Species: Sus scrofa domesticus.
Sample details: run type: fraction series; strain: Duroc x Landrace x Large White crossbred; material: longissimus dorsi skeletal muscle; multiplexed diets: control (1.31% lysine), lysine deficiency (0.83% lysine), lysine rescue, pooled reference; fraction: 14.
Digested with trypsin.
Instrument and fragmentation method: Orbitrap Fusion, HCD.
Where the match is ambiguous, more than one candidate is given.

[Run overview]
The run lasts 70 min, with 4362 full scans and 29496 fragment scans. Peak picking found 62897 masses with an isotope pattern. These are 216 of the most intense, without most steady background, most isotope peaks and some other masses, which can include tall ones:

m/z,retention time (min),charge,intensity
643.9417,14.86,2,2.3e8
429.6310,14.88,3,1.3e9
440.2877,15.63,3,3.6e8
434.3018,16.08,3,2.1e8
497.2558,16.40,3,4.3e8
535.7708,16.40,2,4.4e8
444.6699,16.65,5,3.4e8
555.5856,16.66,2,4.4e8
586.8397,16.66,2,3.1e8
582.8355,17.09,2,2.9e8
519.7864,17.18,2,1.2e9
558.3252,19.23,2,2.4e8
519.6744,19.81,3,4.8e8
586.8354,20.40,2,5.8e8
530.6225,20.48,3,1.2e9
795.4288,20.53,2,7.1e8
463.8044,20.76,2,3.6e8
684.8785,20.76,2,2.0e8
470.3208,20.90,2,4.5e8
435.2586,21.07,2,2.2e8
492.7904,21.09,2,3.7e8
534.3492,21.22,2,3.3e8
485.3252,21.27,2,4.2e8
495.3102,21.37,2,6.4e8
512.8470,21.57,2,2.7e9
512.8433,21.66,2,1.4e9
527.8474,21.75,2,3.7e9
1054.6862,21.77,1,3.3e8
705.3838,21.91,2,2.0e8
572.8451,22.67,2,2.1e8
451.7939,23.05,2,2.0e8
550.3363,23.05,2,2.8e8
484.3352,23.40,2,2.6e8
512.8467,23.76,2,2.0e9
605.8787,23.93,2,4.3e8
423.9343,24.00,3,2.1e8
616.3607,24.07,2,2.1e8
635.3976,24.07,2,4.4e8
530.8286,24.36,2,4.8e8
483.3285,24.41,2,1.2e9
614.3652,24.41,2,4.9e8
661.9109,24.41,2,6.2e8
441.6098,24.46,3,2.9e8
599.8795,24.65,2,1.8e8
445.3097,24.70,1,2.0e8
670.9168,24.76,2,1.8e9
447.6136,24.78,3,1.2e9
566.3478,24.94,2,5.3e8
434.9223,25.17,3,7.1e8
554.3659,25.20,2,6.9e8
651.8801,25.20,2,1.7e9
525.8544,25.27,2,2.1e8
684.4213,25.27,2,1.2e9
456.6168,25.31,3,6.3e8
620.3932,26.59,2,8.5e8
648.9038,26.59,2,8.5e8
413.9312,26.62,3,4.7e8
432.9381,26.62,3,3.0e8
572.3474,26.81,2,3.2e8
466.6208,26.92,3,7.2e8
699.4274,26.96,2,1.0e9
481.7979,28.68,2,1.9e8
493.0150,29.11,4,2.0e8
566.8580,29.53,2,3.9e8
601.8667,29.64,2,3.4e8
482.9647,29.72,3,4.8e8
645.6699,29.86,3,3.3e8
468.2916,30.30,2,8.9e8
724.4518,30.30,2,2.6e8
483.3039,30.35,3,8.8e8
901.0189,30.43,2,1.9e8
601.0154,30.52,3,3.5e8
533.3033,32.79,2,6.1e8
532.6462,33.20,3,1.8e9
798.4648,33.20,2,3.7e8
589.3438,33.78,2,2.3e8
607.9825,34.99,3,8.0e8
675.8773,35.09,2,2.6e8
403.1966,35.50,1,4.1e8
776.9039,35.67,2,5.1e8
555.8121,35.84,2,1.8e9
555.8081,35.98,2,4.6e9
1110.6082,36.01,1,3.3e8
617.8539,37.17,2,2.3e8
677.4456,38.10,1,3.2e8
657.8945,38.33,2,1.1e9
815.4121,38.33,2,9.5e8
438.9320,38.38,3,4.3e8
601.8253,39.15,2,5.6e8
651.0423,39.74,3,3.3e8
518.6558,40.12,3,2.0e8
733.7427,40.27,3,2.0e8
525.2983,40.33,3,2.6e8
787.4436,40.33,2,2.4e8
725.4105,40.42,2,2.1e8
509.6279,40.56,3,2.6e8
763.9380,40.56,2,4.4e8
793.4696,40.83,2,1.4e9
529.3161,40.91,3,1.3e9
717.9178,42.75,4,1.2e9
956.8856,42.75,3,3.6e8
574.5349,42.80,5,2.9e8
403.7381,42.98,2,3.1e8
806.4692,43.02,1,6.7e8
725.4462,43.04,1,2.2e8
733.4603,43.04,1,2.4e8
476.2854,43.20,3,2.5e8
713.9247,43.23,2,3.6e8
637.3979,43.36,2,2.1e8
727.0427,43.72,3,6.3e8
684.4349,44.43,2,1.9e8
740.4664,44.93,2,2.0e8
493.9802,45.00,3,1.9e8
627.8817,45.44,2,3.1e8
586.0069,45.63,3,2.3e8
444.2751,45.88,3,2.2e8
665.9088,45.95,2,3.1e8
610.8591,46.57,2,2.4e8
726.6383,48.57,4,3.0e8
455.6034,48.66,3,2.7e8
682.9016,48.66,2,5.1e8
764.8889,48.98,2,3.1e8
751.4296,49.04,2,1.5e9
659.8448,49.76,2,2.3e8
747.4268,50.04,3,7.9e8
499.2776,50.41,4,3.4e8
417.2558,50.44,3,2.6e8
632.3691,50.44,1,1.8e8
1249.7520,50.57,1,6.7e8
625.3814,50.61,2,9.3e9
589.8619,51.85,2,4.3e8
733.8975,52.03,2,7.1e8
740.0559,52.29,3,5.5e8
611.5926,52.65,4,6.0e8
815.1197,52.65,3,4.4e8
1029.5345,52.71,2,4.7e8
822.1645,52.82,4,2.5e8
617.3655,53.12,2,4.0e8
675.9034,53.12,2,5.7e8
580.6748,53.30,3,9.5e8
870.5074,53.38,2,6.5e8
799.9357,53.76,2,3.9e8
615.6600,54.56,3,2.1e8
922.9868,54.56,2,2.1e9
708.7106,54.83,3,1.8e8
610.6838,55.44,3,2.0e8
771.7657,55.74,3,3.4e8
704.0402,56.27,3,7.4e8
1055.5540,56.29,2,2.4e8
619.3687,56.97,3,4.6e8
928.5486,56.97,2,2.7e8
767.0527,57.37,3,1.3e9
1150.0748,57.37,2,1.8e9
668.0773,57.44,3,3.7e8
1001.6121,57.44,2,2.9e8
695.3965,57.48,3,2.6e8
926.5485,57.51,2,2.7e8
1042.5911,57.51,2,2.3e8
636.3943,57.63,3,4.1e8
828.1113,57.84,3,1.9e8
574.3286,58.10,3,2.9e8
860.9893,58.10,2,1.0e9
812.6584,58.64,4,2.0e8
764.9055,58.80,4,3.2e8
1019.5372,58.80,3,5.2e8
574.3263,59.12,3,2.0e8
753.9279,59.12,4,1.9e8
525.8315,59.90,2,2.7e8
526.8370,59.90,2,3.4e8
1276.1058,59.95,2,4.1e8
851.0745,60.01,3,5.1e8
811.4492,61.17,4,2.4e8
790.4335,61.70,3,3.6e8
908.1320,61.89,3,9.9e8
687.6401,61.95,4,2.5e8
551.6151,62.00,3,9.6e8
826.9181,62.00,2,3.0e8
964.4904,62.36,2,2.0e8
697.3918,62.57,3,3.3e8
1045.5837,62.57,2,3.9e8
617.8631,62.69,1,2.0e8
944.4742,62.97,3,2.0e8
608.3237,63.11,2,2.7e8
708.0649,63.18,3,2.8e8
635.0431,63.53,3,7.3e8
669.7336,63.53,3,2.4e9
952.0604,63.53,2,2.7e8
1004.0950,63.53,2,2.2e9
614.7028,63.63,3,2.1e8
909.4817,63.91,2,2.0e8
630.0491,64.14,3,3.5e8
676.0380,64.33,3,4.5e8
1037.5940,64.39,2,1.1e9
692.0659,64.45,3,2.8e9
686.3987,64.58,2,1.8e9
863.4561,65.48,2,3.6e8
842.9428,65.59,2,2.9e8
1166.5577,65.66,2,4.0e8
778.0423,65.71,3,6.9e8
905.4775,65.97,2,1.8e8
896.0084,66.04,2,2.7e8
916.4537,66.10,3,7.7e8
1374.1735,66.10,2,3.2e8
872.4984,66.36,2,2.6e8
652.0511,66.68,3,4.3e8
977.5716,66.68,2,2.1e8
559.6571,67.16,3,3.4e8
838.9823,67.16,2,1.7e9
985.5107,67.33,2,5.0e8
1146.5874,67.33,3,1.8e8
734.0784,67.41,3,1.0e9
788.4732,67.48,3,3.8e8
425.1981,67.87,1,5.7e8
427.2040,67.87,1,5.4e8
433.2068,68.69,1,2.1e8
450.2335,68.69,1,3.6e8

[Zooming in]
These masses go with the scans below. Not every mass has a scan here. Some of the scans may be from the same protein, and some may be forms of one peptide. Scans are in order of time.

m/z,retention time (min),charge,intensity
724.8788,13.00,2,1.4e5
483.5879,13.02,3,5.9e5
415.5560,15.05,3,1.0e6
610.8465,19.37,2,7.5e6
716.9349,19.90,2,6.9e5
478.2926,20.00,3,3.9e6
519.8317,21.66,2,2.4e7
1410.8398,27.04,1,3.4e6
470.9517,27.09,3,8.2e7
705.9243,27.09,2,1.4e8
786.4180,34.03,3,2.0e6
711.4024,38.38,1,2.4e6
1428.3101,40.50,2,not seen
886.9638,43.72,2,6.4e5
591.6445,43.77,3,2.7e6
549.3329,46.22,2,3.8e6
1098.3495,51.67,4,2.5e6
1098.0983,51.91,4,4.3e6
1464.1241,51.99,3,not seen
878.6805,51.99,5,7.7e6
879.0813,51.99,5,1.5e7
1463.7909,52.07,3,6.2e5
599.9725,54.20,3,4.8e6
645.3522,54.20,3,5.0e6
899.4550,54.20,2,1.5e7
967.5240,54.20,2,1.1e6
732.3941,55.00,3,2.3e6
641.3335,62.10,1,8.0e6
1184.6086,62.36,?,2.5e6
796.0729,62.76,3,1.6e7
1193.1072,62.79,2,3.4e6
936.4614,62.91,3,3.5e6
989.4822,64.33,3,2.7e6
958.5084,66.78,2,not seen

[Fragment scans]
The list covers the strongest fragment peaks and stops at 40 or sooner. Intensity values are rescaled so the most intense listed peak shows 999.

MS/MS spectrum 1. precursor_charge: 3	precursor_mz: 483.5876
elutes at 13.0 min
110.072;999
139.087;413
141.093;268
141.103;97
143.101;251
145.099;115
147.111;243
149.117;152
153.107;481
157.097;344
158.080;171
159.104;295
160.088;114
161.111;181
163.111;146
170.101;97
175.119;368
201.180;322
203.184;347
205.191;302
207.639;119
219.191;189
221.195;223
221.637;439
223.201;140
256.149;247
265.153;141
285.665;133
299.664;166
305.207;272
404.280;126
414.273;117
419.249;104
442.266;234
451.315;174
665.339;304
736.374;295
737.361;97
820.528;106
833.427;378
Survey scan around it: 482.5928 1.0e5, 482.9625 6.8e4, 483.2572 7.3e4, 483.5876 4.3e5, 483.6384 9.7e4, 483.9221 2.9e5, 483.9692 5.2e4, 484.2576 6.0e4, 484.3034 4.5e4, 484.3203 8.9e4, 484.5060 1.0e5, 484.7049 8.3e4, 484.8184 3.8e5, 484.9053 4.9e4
Suggested sequence: (+304.21)-HSSPASQQFR [99%]
Labelled peaks: y1 (175.119); y5 (665.339); y6 (736.374); y7 (833.427); b1 (442.266); b1++ (221.637); b2++ (265.153); b2-H2O++ (256.149); b3-H2O++ (299.664); a1 (414.273); H immonium (110.072)

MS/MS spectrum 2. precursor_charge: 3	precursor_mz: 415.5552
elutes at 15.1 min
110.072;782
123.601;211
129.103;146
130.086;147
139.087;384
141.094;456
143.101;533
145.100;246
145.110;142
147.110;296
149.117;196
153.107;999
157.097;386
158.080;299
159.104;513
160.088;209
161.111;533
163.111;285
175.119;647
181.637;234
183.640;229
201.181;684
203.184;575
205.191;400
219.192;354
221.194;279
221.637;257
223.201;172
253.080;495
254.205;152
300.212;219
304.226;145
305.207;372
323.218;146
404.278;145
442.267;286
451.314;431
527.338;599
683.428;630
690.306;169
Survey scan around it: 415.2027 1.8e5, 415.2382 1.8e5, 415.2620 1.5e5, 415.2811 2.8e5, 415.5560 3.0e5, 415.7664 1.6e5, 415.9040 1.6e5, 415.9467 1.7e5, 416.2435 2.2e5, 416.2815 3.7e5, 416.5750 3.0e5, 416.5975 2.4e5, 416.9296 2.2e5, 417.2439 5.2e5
Suggested sequence: no confident match

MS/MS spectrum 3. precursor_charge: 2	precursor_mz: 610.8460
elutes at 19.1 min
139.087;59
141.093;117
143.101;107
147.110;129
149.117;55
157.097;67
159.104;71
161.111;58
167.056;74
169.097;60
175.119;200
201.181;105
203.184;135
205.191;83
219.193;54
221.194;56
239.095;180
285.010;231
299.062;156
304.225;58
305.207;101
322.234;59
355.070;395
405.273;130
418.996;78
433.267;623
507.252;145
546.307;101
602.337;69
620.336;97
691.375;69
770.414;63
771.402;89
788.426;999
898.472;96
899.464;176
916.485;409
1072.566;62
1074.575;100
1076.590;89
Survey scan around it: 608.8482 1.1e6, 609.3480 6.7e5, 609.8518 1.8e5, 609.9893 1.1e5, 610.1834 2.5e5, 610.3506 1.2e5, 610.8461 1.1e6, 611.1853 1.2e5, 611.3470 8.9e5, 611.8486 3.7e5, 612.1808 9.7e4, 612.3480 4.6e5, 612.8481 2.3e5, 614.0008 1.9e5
Suggested sequence: (+304.21)-QPAIGSTSR [99%]
Labelled peaks: y1 (175.119); y5 (507.252); y6 (620.336); y7 (691.375); y8 (788.426); b1 (433.267); y8-H2O (770.414); y8-NH3 (771.402); a1 (405.273); precursor-NH3++ (602.337); int(PA) (169.097)

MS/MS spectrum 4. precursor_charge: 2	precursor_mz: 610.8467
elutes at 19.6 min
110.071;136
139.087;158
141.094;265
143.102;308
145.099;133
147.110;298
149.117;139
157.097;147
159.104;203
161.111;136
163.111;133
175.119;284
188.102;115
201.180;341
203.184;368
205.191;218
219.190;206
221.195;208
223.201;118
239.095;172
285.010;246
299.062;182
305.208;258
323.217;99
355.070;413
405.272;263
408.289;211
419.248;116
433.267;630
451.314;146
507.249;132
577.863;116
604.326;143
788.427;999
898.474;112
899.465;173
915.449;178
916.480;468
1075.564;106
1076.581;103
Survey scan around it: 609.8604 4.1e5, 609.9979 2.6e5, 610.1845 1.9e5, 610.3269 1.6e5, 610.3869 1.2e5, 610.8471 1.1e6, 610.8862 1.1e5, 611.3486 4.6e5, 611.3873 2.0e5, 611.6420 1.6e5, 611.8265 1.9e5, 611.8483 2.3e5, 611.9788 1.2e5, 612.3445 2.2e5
Suggested sequence: (+304.21)-QPAIGSTSR [45%]; else something unlisted [55%]
Labelled peaks: y1 (175.119); y5 (507.249); y8 (788.427); b1 (433.267); a1 (405.272)

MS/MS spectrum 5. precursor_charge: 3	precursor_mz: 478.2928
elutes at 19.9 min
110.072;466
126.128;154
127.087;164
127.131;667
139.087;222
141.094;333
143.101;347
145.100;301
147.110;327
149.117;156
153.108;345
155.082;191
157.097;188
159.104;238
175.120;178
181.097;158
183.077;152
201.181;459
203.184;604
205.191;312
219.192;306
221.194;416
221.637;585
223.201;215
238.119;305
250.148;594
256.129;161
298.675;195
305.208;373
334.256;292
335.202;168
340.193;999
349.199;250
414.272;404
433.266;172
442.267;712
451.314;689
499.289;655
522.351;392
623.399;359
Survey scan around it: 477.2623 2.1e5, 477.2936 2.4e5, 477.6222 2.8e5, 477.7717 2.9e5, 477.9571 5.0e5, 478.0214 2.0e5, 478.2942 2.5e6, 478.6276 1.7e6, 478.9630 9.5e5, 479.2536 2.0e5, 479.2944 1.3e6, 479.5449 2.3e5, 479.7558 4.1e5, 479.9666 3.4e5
Suggested sequence: (+304.21)-HGPTLTAK(+304.21) [99%]
Labelled peaks: y1 (451.314); y2 (522.351); y3 (623.399); b1 (442.267); b1++ (221.637); b2 (499.289); b2++ (250.148); b3++ (298.675); b4++ (349.199); b4-H2O++ (340.193); a1 (414.272); int(GP-CO) (127.087); int(GP) (155.082); int(GPT-H2O) (238.119); int(GPT) (256.129); H immonium (110.072); cleaved tag (305.208)

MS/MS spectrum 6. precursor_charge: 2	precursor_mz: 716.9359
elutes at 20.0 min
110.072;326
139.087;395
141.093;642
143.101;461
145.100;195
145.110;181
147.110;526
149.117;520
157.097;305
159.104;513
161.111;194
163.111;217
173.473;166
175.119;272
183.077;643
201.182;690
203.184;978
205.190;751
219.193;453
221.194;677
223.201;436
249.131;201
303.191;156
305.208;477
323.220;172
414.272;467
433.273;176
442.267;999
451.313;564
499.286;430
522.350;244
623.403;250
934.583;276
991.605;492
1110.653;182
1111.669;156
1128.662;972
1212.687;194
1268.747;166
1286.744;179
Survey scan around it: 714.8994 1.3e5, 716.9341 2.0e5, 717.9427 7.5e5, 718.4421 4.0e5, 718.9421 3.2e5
The same neutral mass as scan 5, in a different charge state and at about the same time. Shared peaks include that scan's b1, b2, y1, y2 and y3.
Suggested sequence: (+304.21)-HGPTLTAK(+304.21) [98%]
Labelled peaks: y1 (451.313); y2 (522.350); y3 (623.403); y6 (934.583); y7 (991.605); b1 (442.267); b2 (499.286); a1 (414.272); H immonium (110.072); cleaved tag (305.208)

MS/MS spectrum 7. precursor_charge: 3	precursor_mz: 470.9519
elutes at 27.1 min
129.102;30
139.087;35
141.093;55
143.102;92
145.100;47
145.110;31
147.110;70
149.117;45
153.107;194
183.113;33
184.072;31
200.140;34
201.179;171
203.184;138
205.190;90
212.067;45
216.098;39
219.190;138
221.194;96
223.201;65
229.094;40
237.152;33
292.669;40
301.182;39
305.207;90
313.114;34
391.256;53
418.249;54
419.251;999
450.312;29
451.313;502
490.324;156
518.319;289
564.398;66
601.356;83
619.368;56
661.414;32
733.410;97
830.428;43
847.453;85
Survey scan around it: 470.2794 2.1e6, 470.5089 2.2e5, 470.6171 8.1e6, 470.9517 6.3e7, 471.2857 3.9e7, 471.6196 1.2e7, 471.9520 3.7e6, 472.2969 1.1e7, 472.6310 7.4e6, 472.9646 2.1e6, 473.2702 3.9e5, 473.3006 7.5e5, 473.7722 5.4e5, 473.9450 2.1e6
Suggested sequence: (+304.21)-NVTNNLK(+304.21) [99%]
Labelled peaks: y1 (451.313); y2 (564.398); b1 (419.251); b2 (518.319); b3 (619.368); b4 (733.410); b5 (847.453); y3-NH3 (661.414); b3-H2O (601.356); b5-NH3 (830.428); a1 (391.256); a2 (490.324); int(TN) (216.098); int(NN) (229.094)

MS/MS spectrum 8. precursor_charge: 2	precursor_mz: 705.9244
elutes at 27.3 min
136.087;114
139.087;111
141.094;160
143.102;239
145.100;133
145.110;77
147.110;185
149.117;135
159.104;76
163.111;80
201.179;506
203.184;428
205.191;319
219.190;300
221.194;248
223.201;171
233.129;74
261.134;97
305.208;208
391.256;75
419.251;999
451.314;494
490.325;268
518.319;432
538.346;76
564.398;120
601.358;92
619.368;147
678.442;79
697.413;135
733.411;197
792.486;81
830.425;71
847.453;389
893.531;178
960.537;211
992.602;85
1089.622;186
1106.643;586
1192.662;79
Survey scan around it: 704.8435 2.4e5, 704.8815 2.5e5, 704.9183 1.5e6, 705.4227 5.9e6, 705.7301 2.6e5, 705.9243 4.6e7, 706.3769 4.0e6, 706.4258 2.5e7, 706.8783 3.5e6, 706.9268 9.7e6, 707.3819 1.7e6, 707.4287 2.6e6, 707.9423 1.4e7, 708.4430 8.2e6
The same neutral mass as scan 7, in a different charge state and at about the same time. Recurring here: that scan's b1, b2, b3, b4, b5, y1 and y2.
Suggested sequence: (+304.21)-NVTNNLK(+304.21) [99%]
Labelled peaks: y1 (451.314); y2 (564.398); y3 (678.442); y4 (792.486); y5 (893.531); y6 (992.602); b1 (419.251); b2 (518.319); b3 (619.368); b4 (733.411); b5 (847.453); b6 (960.537); b3-H2O (601.358); b5-NH3 (830.425); a1 (391.256); a2 (490.325); precursor-NH3++ (697.413)

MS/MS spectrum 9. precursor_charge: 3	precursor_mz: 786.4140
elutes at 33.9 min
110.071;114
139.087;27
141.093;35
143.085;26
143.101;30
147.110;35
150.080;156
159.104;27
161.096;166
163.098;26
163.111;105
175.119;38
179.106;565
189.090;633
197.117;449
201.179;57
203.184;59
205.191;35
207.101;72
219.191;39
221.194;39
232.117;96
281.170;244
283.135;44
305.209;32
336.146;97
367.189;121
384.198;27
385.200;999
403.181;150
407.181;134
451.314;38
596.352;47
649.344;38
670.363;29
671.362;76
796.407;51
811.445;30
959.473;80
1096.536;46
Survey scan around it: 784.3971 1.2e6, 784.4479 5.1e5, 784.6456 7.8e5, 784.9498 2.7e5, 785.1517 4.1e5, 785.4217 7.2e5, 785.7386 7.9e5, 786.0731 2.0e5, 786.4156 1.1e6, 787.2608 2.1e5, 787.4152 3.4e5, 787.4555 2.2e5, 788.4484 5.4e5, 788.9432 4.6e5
Suggested sequence: (+304.21)-NTEFYHIPTHSDASK(+304.21) with an M+2 precursor [65%]; else something unlisted [35%]
Labelled peaks: y1 (451.314); y5 (811.445); b3 (649.344); b4 (796.407); b5 (959.473); b6 (1096.536); H immonium (110.071); cleaved tag (305.209)

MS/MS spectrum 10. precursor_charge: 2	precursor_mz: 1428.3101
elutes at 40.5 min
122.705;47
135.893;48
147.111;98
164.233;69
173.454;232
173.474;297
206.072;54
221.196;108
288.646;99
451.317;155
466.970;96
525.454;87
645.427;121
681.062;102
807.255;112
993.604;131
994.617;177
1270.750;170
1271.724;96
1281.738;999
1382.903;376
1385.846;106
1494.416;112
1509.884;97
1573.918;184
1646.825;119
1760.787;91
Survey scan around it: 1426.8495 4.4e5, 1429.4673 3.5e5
Suggested sequence: no peptide assigned

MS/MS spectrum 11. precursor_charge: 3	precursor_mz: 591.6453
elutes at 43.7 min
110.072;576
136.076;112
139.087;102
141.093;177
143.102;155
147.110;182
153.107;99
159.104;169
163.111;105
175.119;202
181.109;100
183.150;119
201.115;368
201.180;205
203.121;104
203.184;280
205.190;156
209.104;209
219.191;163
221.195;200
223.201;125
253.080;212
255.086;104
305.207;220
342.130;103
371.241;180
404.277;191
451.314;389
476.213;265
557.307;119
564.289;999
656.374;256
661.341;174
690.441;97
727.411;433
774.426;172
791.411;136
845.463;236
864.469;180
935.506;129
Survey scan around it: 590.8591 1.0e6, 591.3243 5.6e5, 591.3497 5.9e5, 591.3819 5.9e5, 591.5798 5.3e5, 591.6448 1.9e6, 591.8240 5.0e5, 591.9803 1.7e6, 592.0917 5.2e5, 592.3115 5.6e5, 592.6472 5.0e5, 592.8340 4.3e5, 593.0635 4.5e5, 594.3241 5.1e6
Suggested sequence: (+304.21)-SGDPIAHAVADM(+15.99)LR [90%]
Labelled peaks: y1 (175.119); y7 (791.411); b3 (564.289); b4 (661.341); b5 (774.426); b6 (845.463); y3-CH4SO (371.241); y6-CH4SO (656.374); y7-CH4SO (727.411); y8-CH4SO (864.469); y9-CH4SO (935.506); H immonium (110.072)

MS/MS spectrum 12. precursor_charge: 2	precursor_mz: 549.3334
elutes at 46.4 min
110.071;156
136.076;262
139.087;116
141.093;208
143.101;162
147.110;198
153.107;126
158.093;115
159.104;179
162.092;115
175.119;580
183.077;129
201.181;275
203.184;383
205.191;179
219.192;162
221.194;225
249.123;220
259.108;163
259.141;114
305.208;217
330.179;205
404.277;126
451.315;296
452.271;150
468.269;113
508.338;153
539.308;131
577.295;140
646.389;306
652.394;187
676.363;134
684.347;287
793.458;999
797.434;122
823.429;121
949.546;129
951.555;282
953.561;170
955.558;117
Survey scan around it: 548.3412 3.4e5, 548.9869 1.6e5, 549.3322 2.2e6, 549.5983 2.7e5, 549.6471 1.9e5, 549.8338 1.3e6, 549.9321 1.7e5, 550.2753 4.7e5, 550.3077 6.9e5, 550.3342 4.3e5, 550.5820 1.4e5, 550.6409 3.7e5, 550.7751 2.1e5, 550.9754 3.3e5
Suggested sequence: (+304.21)-FSLVATR [95%]
Labelled peaks: y1 (175.119); y6 (646.389); b2 (539.308); b3 (652.394); y1-NH3 (158.093); y2-NH3 (259.141); y3-NH3 (330.179)

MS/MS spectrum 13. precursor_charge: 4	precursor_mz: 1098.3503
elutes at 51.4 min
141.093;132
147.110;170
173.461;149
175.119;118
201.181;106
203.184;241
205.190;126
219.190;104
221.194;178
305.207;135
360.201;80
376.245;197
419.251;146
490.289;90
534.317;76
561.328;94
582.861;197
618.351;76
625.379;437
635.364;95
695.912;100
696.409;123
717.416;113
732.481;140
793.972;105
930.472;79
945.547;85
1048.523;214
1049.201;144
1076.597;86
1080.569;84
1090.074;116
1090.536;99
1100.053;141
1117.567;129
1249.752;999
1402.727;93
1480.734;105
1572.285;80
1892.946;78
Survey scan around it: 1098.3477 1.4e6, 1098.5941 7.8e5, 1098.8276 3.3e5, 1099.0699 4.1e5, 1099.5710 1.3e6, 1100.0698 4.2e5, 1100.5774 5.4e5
Suggested sequence: (+304.21)-ASATPK(+304.21)PEPVPVQK(+304.21)PTVTSVC(+57.02)AETAQELAEGQR with an M+1 precursor [80%]; else (+304.21)-ASATPK(+304.21)PEPVPVQ(+0.98)K(+304.21)PTVTSVC(+57.02)AETAQELAEGQR [10%]
A deamidated peptide is hard to tell from a heavier isotope of the unmodified one.
Labelled peaks for the leading candidate: y1 (175.119); y3 (360.201); y8 (930.472); b1 (376.245); b3 (534.317); b4 (635.364); b6++ (582.861); b8++ (695.912); b10++ (793.972); b8++ 13C (696.409)

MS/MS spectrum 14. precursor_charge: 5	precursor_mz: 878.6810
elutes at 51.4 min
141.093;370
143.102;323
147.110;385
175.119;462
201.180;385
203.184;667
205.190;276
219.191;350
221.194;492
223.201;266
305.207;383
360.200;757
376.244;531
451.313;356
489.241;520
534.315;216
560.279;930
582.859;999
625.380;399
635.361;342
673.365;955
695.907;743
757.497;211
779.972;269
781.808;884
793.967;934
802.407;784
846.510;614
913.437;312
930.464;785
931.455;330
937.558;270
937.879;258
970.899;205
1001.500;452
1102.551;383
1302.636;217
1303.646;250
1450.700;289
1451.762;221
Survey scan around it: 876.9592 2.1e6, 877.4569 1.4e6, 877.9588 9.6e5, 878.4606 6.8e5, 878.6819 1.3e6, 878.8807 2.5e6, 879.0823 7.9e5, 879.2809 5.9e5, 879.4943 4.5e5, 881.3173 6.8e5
Suggested sequence: (+304.21)-ASATPK(+304.21)PEPVPVQK(+304.21)PTVTSVC(+57.02)AETAQELAEGQR [99%]
Labelled peaks: y1 (175.119); y3 (360.200); y4 (489.241); y5 (560.279); y6 (673.365); y7 (802.407); y8 (930.464); y9 (1001.500); y10 (1102.551); y12 (1302.636); y24++ (1451.762); b1 (376.244); b3 (534.315); b4 (635.361); b6++ (582.859); b8++ (695.907); b10++ (793.967); b14+++ (781.808); y8-NH3 (913.437); y12 13C (1303.646)

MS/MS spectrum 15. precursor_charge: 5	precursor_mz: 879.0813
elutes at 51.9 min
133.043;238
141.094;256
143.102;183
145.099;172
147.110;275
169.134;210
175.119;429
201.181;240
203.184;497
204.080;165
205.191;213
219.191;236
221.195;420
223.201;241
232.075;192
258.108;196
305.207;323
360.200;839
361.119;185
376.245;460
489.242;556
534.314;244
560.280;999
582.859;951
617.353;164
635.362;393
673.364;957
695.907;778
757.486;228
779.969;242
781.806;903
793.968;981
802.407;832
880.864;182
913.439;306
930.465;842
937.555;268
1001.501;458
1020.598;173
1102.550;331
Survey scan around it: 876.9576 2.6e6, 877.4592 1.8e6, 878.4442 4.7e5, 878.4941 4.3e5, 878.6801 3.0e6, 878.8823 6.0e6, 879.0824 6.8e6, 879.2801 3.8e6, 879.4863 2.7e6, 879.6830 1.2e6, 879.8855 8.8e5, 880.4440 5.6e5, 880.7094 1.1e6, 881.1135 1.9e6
Suggested sequence: (+304.21)-ASATPK(+304.21)PEPVPVQK(+304.21)PTVTSVC(+57.02)AETAQELAEGQR with an M+2 precursor [95%]
Labelled peaks: y1 (175.119); y3 (360.200); y4 (489.242); y5 (560.280); y6 (673.364); y7 (802.407); y8 (930.465); y9 (1001.501); y10 (1102.550); b1 (376.245); b3 (534.314); b4 (635.362); b6++ (582.859); b8++ (695.907); b10++ (793.968); b14+++ (781.806); b17+++ (880.864); y8-NH3 (913.439); b4-H2O (617.353); int(C(+57.02)A-CO) (204.080); int(C(+57.02)A) (232.075); int(QE) (258.108); int(C(+57.02)AE) (361.119); int(PVQK(+304.21)) (757.486); C(cam) immonium (133.043)

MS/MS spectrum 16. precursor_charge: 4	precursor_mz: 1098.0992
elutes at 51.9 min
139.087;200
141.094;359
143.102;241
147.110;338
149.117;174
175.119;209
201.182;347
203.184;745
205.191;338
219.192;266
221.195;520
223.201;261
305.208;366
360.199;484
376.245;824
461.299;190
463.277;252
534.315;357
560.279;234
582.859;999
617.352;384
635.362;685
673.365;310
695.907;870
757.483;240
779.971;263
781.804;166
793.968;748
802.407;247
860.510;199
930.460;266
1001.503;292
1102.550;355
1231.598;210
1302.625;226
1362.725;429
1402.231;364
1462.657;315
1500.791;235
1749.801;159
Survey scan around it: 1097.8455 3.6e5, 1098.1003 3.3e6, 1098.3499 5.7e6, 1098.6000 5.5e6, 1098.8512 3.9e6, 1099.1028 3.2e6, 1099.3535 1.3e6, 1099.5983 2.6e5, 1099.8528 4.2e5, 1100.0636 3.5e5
Same neutral mass as scan 14, in a different charge state and at about the same time. Shared peaks include scan 14's y3, y5, y6, y7, y8, y9, y10 and y12.
Suggested sequence: (+304.21)-ASATPK(+304.21)PEPVPVQK(+304.21)PTVTSVC(+57.02)AETAQELAEGQR [99%]
Labelled peaks: y1 (175.119); y3 (360.199); y5 (560.279); y6 (673.365); y7 (802.407); y8 (930.460); y9 (1001.503); y10 (1102.550); y11 (1231.598); y12 (1302.625); y13 (1462.657); y16 (1749.801); y23++ (1402.231); b1 (376.245); b2 (463.277); b3 (534.315); b4 (635.362); b6++ (582.859); b8++ (695.907); b10++ (793.968); b14+++ (781.804); b4-H2O (617.352); int(PVQK(+304.21)) (757.483)

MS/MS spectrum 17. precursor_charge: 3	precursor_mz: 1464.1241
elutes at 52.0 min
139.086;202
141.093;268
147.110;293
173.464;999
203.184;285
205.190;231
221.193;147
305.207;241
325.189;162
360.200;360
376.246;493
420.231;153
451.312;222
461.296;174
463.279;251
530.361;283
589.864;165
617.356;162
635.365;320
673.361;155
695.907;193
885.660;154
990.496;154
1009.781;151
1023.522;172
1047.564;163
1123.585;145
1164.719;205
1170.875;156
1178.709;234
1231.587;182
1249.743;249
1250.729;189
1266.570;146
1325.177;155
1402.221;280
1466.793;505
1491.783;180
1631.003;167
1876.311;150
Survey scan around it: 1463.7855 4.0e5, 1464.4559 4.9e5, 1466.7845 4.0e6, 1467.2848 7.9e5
Suggested sequence: (+304.21)-ASATPK(+304.21)PEPVPVQK(+304.21)PTVTSVC(+57.02)AETAQELAEGQR with an M+1 precursor [85%]; else something unlisted [15%]
Labelled peaks: y3 (360.200); y6 (673.361); y11 (1231.587); y23++ (1402.221); b1 (376.246); b2 (463.279); b4 (635.365); b6 (1164.719); b8++ (695.907); y25-NH3++ (1491.783); b4-H2O (617.356); int(PVQ) (325.189)

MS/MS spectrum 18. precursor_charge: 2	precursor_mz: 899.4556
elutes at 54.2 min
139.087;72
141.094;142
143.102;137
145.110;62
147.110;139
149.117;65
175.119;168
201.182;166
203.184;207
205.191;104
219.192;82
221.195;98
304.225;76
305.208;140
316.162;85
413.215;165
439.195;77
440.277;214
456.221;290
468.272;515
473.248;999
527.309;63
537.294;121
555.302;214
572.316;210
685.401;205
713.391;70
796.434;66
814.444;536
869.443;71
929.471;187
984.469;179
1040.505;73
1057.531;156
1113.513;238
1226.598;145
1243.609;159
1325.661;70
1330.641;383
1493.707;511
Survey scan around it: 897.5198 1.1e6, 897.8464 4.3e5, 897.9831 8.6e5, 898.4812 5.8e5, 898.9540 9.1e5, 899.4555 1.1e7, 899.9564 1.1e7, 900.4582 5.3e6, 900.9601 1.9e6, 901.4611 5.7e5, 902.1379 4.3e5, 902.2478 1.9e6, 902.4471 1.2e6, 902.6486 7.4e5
Suggested sequence: (+304.21)-YSWQDEIVPGSGR [99%]
Labelled peaks: y1 (175.119); y5 (473.248); y6 (572.316); y7 (685.401); y8 (814.444); y9 (929.471); y10 (1057.531); y11 (1243.609); y12 (1330.641); b1 (468.272); b4 (869.443); b5 (984.469); b6 (1113.513); b7 (1226.598); b8 (1325.661); y5-NH3 (456.221); y8-H2O (796.434); y10-NH3 (1040.505); b2-H2O (537.294); a1 (440.277); a2 (527.309); a3 (713.391)

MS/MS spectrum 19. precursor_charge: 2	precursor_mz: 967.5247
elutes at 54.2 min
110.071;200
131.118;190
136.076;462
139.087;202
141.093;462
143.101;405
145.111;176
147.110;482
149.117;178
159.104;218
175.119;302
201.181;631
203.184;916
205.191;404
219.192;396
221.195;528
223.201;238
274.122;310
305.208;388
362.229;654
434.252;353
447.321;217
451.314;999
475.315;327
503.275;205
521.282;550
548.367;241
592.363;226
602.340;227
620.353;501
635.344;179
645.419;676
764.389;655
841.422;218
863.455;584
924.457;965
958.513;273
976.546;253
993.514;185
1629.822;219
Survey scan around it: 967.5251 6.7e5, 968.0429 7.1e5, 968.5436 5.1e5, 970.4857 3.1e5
Suggested sequence: (+304.21)-GIC(+57.02)EVISGAYEK(+304.21) [99%]
Labelled peaks: y1 (451.314); y6 (958.513); b1 (362.229); b2 (475.315); b3 (635.344); b4 (764.389); b5 (863.455); b6 (976.546); a2 (447.321); Y immonium (136.076)

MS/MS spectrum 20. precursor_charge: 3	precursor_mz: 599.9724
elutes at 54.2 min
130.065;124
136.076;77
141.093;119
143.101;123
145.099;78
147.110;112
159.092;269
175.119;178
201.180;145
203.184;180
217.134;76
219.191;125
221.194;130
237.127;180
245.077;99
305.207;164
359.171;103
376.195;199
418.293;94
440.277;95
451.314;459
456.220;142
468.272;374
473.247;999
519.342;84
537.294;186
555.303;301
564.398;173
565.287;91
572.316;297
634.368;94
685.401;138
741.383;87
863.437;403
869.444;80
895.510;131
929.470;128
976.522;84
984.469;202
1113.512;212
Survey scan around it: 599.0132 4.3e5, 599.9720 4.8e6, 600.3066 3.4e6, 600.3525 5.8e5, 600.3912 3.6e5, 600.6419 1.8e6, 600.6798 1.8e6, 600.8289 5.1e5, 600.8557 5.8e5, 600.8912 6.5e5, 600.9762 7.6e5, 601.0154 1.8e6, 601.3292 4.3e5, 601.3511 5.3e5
Same neutral mass as scan 18, in a different charge state and at about the same time. The peaks in common include that scan's b4, b5, b6, y1, y5, y6, y7 and y9.
Suggested sequence: (+304.21)-YSWQDEIVPGSGR [99%]
Labelled peaks: y1 (175.119); y4 (376.195); y5 (473.247); y5++ (237.127); y6 (572.316); y7 (685.401); y9 (929.470); b1 (468.272); b2 (555.303); b3 (741.383); b4 (869.444); b5 (984.469); b6 (1113.512); y4-NH3 (359.171); y5-NH3 (456.220); b2-H2O (537.294); a1 (440.277); int(DE) (245.077); Y immonium (136.076); W immonium (159.092)

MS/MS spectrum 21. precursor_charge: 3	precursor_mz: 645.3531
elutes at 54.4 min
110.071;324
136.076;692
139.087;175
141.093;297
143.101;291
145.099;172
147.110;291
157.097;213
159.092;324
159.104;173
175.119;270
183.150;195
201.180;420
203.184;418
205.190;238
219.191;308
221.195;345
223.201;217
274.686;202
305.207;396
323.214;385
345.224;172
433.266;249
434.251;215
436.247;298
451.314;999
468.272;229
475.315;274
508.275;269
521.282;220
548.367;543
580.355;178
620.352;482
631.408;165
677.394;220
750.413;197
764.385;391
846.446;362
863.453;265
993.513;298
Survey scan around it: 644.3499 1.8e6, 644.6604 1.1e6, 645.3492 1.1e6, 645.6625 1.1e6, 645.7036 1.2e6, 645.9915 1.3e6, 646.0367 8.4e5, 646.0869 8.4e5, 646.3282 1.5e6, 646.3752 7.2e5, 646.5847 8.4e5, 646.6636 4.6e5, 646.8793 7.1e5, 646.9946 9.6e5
Same neutral mass as scan 19, in a different charge state and at about the same time. Shared peaks include scan 19's b2, b4, b5 and y1.
Suggested sequence: (+304.21)-GIC(+57.02)EVISGAYEK(+304.21) [99%]
Labelled peaks: y1 (451.314); y2 (580.355); b2 (475.315); b4 (764.385); b5 (863.453); Y immonium (136.076)

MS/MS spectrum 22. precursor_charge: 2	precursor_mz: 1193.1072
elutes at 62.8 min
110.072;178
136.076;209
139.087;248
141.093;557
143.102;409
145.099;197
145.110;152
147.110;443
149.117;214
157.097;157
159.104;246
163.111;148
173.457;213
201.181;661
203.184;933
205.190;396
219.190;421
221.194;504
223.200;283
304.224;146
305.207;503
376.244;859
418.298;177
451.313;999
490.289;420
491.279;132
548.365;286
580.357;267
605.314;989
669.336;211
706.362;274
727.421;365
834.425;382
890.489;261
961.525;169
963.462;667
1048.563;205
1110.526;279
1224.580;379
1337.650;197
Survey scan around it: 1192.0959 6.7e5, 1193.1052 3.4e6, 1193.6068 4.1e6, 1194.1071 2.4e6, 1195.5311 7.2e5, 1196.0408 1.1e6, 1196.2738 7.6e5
Suggested sequence: (+304.21)-ANDTQEFNLSAYFEK(+304.21) [99%]
Labelled peaks: y1 (451.313); y2 (580.357); y3 (727.421); y4 (890.489); y5 (961.525); y6 (1048.563); b1 (376.244); b2 (490.289); b3 (605.314); b4 (706.362); b5 (834.425); b6 (963.462); b7 (1110.526); b8 (1224.580); b9 (1337.650); Y immonium (136.076)

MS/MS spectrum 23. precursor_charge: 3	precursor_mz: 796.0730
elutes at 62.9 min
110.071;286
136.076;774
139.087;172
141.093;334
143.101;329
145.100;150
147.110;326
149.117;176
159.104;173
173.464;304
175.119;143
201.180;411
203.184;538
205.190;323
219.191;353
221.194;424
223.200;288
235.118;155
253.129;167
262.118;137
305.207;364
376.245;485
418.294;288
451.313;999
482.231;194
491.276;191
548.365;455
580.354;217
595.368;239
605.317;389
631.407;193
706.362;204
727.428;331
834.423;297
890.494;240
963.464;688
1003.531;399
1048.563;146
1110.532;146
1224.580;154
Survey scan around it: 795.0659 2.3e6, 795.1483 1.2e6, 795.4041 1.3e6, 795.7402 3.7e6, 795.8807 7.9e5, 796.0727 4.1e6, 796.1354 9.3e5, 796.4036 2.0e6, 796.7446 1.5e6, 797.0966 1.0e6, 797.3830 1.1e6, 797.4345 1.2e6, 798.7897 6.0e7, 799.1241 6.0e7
Suggested sequence: (+304.21)-ANDTQEFNLSAYFEK(+304.21) with an M+1 precursor [98%]
Labelled peaks: y1 (451.313); y2 (580.354); y3 (727.428); y4 (890.494); y6 (1048.563); b1 (376.245); b3 (605.317); b4 (706.362); b5 (834.423); b6 (963.464); b7 (1110.532); b8 (1224.580); int(FN) (262.118); Y immonium (136.076)

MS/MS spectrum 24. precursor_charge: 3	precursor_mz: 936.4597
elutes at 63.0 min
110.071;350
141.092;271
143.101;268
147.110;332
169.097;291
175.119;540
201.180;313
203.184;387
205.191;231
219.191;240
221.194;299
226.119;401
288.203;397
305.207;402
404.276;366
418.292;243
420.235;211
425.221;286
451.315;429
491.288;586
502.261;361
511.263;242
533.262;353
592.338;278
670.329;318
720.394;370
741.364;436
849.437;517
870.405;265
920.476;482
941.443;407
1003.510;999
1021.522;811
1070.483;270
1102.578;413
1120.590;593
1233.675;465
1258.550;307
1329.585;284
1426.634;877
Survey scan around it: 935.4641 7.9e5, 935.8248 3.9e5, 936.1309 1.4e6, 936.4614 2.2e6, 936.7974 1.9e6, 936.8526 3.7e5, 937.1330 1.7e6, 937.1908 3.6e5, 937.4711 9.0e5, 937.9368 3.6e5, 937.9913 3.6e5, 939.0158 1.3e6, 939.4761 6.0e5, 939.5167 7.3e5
Suggested sequence: (+304.21)-WTQEATVLFPAGMEAEAHGVSDR with an M+1 precursor [99%]
Labelled peaks: y1 (175.119); y5 (533.262); y6 (670.329); y7 (741.364); y8 (870.405); y9 (941.443); y10 (1070.483); y12 (1258.550); y13 (1329.585); y14 (1426.634); b1 (491.288); b2 (592.338); b3 (720.394); b4 (849.437); b5 (920.476); b6 (1021.522); b7 (1120.590); b8 (1233.675); b6-H2O (1003.510); b7-H2O (1102.578); int(PA) (169.097); int(PAG) (226.119); H immonium (110.071)

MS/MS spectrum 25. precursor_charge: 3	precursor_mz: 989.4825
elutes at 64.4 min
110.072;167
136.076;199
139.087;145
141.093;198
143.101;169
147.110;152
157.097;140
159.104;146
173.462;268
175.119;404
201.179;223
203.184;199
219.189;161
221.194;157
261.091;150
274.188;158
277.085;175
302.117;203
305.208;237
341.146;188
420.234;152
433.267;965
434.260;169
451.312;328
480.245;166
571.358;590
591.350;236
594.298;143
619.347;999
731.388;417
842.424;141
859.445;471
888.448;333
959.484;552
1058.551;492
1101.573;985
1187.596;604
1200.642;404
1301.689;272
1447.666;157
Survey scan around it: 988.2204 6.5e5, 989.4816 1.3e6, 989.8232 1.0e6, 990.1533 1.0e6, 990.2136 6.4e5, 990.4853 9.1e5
Suggested sequence: (+304.21)-QWPGDAVEMEM(+15.99)ATVLEQC(+57.02)PSIVR [80%]; else (+304.21)-QWPGDAVEM(+15.99)EMATVLEQC(+57.02)PSIVR [15%]
Localization is not certain.
Labelled peaks for the leading candidate: y1 (175.119); y2 (274.188); y5 (571.358); y6 (731.388); y7 (859.445); y9 (1101.573); y10 (1200.642); y11 (1301.689); b1 (433.267); b2 (619.347); b5 (888.448); b6 (959.484); b7 (1058.551); b8 (1187.596); b10 (1447.666); y7-NH3 (842.424); a2 (591.350); int(EM) (261.091); int(EM(+15.99)) (277.085); int(PGDA) (341.146)

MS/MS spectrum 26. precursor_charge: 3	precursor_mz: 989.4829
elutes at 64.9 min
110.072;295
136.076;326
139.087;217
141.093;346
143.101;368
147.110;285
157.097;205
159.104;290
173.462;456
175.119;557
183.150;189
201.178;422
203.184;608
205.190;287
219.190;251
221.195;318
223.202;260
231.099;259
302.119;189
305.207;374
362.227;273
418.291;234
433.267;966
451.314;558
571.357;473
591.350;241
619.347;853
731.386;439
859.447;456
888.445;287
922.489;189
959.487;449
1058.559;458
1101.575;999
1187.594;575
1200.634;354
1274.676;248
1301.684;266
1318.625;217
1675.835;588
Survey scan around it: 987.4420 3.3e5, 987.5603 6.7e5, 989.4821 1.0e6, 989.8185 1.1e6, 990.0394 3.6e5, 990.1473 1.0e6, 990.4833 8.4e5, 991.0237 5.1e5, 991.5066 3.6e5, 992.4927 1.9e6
Suggested sequence: (+304.21)-QWPGDAVEMEM(+15.99)ATVLEQC(+57.02)PSIVR [85%]; else (+304.21)-QWPGDAVEM(+15.99)EMATVLEQC(+57.02)PSIVR [15%]
Localization is not certain.
Labelled peaks for the leading candidate: y1 (175.119); y5 (571.357); y6 (731.386); y7 (859.447); y9 (1101.575); y10 (1200.634); y11 (1301.684); b1 (433.267); b2 (619.347); b5 (888.445); b6 (959.487); b7 (1058.559); b8 (1187.594); b9 (1318.625); a2 (591.350)

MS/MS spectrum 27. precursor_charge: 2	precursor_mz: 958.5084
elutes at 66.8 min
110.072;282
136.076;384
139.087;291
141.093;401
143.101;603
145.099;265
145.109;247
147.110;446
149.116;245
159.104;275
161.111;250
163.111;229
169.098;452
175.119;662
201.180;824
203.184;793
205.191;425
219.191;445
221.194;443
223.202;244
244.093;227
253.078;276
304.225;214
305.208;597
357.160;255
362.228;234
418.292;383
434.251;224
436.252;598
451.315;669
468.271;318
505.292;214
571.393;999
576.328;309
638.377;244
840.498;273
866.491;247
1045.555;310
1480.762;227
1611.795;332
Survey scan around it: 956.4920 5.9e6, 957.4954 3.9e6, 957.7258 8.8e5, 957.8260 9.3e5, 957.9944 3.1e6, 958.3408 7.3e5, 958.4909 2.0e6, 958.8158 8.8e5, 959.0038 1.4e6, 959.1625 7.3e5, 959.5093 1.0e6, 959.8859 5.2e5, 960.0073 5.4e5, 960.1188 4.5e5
Suggested sequence: (+304.21)-MFGC(+57.02)YLGPDGLLLR [90%]
Labelled peaks: y1 (175.119); y5 (571.393); y8 (840.498); y13 (1480.762); b1 (436.252); Y immonium (136.076)

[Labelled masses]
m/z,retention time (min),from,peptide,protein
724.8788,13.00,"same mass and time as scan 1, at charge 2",(+304.21)-HSSPASQQFR,IF rod domain-containing protein (A0A8D1IC22)
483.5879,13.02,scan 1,(+304.21)-HSSPASQQFR,IF rod domain-containing protein (A0A8D1IC22)
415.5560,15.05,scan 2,no label,-
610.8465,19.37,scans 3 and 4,(+304.21)-QPAIGSTSR,IF rod domain-containing protein (A0A8D1IC22)
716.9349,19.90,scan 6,(+304.21)-HGPTLTAK(+304.21),AMBP
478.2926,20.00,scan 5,(+304.21)-HGPTLTAK(+304.21),AMBP
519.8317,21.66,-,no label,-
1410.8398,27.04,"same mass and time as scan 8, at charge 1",(+304.21)-NVTNNLK(+304.21),TPM3 (or a close relative)
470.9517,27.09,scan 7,(+304.21)-NVTNNLK(+304.21),TPM3 (or a close relative)
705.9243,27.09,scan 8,(+304.21)-NVTNNLK(+304.21),TPM3 (or a close relative)
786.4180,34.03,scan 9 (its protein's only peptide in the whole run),(+304.21)-NTEFYHIPTHSDASK(+304.21) with an M+2 precursor (uncertain),"PDLIM5, if the peptide is right (rests on one peptide)"
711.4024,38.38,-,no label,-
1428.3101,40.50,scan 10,no label,-
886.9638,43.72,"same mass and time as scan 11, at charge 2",(+304.21)-SGDPIAHAVADM(+15.99)LR,TMOD4
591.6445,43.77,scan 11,(+304.21)-SGDPIAHAVADM(+15.99)LR,TMOD4
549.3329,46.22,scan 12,(+304.21)-FSLVATR,TMOD4
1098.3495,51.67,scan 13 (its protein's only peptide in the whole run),(+304.21)-ASATPK(+304.21)PEPVPVQK(+304.21)PTVTSVC(+57.02)AETAQELAEGQR with an M+1 precursor (uncertain),PDLIM5 (rests on one peptide)
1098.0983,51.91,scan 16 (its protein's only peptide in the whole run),(+304.21)-ASATPK(+304.21)PEPVPVQK(+304.21)PTVTSVC(+57.02)AETAQELAEGQR,PDLIM5 (rests on one peptide)
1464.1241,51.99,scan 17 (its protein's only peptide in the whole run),(+304.21)-ASATPK(+304.21)PEPVPVQK(+304.21)PTVTSVC(+57.02)AETAQELAEGQR with an M+1 precursor,PDLIM5 (rests on one peptide)
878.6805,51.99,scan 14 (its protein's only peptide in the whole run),(+304.21)-ASATPK(+304.21)PEPVPVQK(+304.21)PTVTSVC(+57.02)AETAQELAEGQR,PDLIM5 (rests on one peptide)
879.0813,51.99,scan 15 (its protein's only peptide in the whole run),(+304.21)-ASATPK(+304.21)PEPVPVQK(+304.21)PTVTSVC(+57.02)AETAQELAEGQR with an M+2 precursor,PDLIM5 (rests on one peptide)
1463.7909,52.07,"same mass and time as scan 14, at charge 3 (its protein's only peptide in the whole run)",(+304.21)-ASATPK(+304.21)PEPVPVQK(+304.21)PTVTSVC(+57.02)AETAQELAEGQR,PDLIM5 (rests on one peptide)
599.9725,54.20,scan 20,(+304.21)-YSWQDEIVPGSGR,IF rod domain-containing protein (A0A8D1IC22)
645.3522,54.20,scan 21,(+304.21)-GIC(+57.02)EVISGAYEK(+304.21),AMBP
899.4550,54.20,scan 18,(+304.21)-YSWQDEIVPGSGR,IF rod domain-containing protein (A0A8D1IC22)
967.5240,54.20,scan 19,(+304.21)-GIC(+57.02)EVISGAYEK(+304.21),AMBP
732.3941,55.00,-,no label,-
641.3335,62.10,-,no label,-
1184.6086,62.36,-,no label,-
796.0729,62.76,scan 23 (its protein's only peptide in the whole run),(+304.21)-ANDTQEFNLSAYFEK(+304.21) with an M+1 precursor,DUSP3 (rests on one peptide)
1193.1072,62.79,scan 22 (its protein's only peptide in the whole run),(+304.21)-ANDTQEFNLSAYFEK(+304.21),DUSP3 (rests on one peptide)
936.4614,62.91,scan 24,(+304.21)-WTQEATVLFPAGMEAEAHGVSDR with an M+1 precursor,IF rod domain-containing protein (A0A8D1IC22)
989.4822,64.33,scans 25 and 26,(+304.21)-QWPGDAVEMEM(+15.99)ATVLEQC(+57.02)PSIVR (site uncertain),TMOD4
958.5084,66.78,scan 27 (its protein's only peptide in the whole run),(+304.21)-MFGC(+57.02)YLGPDGLLLR,"HLA class I histocompatibility antigen, A-1 alpha chain A*03:01:0:01 (A0A481DV98) (rests on one peptide)"

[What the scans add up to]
- Scans 1, 3, 18, 20 and 24: 4 peptides of IF rod domain-containing protein (A0A8D1IC22). These scans cover residues 377-385, 855-867, 1211-1220 and 1461-1483 of its 1561 residues. Scan 4 may belong here too.
- Scans 5, 6, 19 and 21: 2 peptides of Protein AMBP (AMBP, P04366). These scans cover residues 74-85 and 127-134 of its 337 residues.
- Scans 11, 12, 25 and 26: 3 peptides of Tropomodulin 4 (TMOD4, A0A286ZL64). These scans cover residues 229-249 and 292-314 of its 345 residues.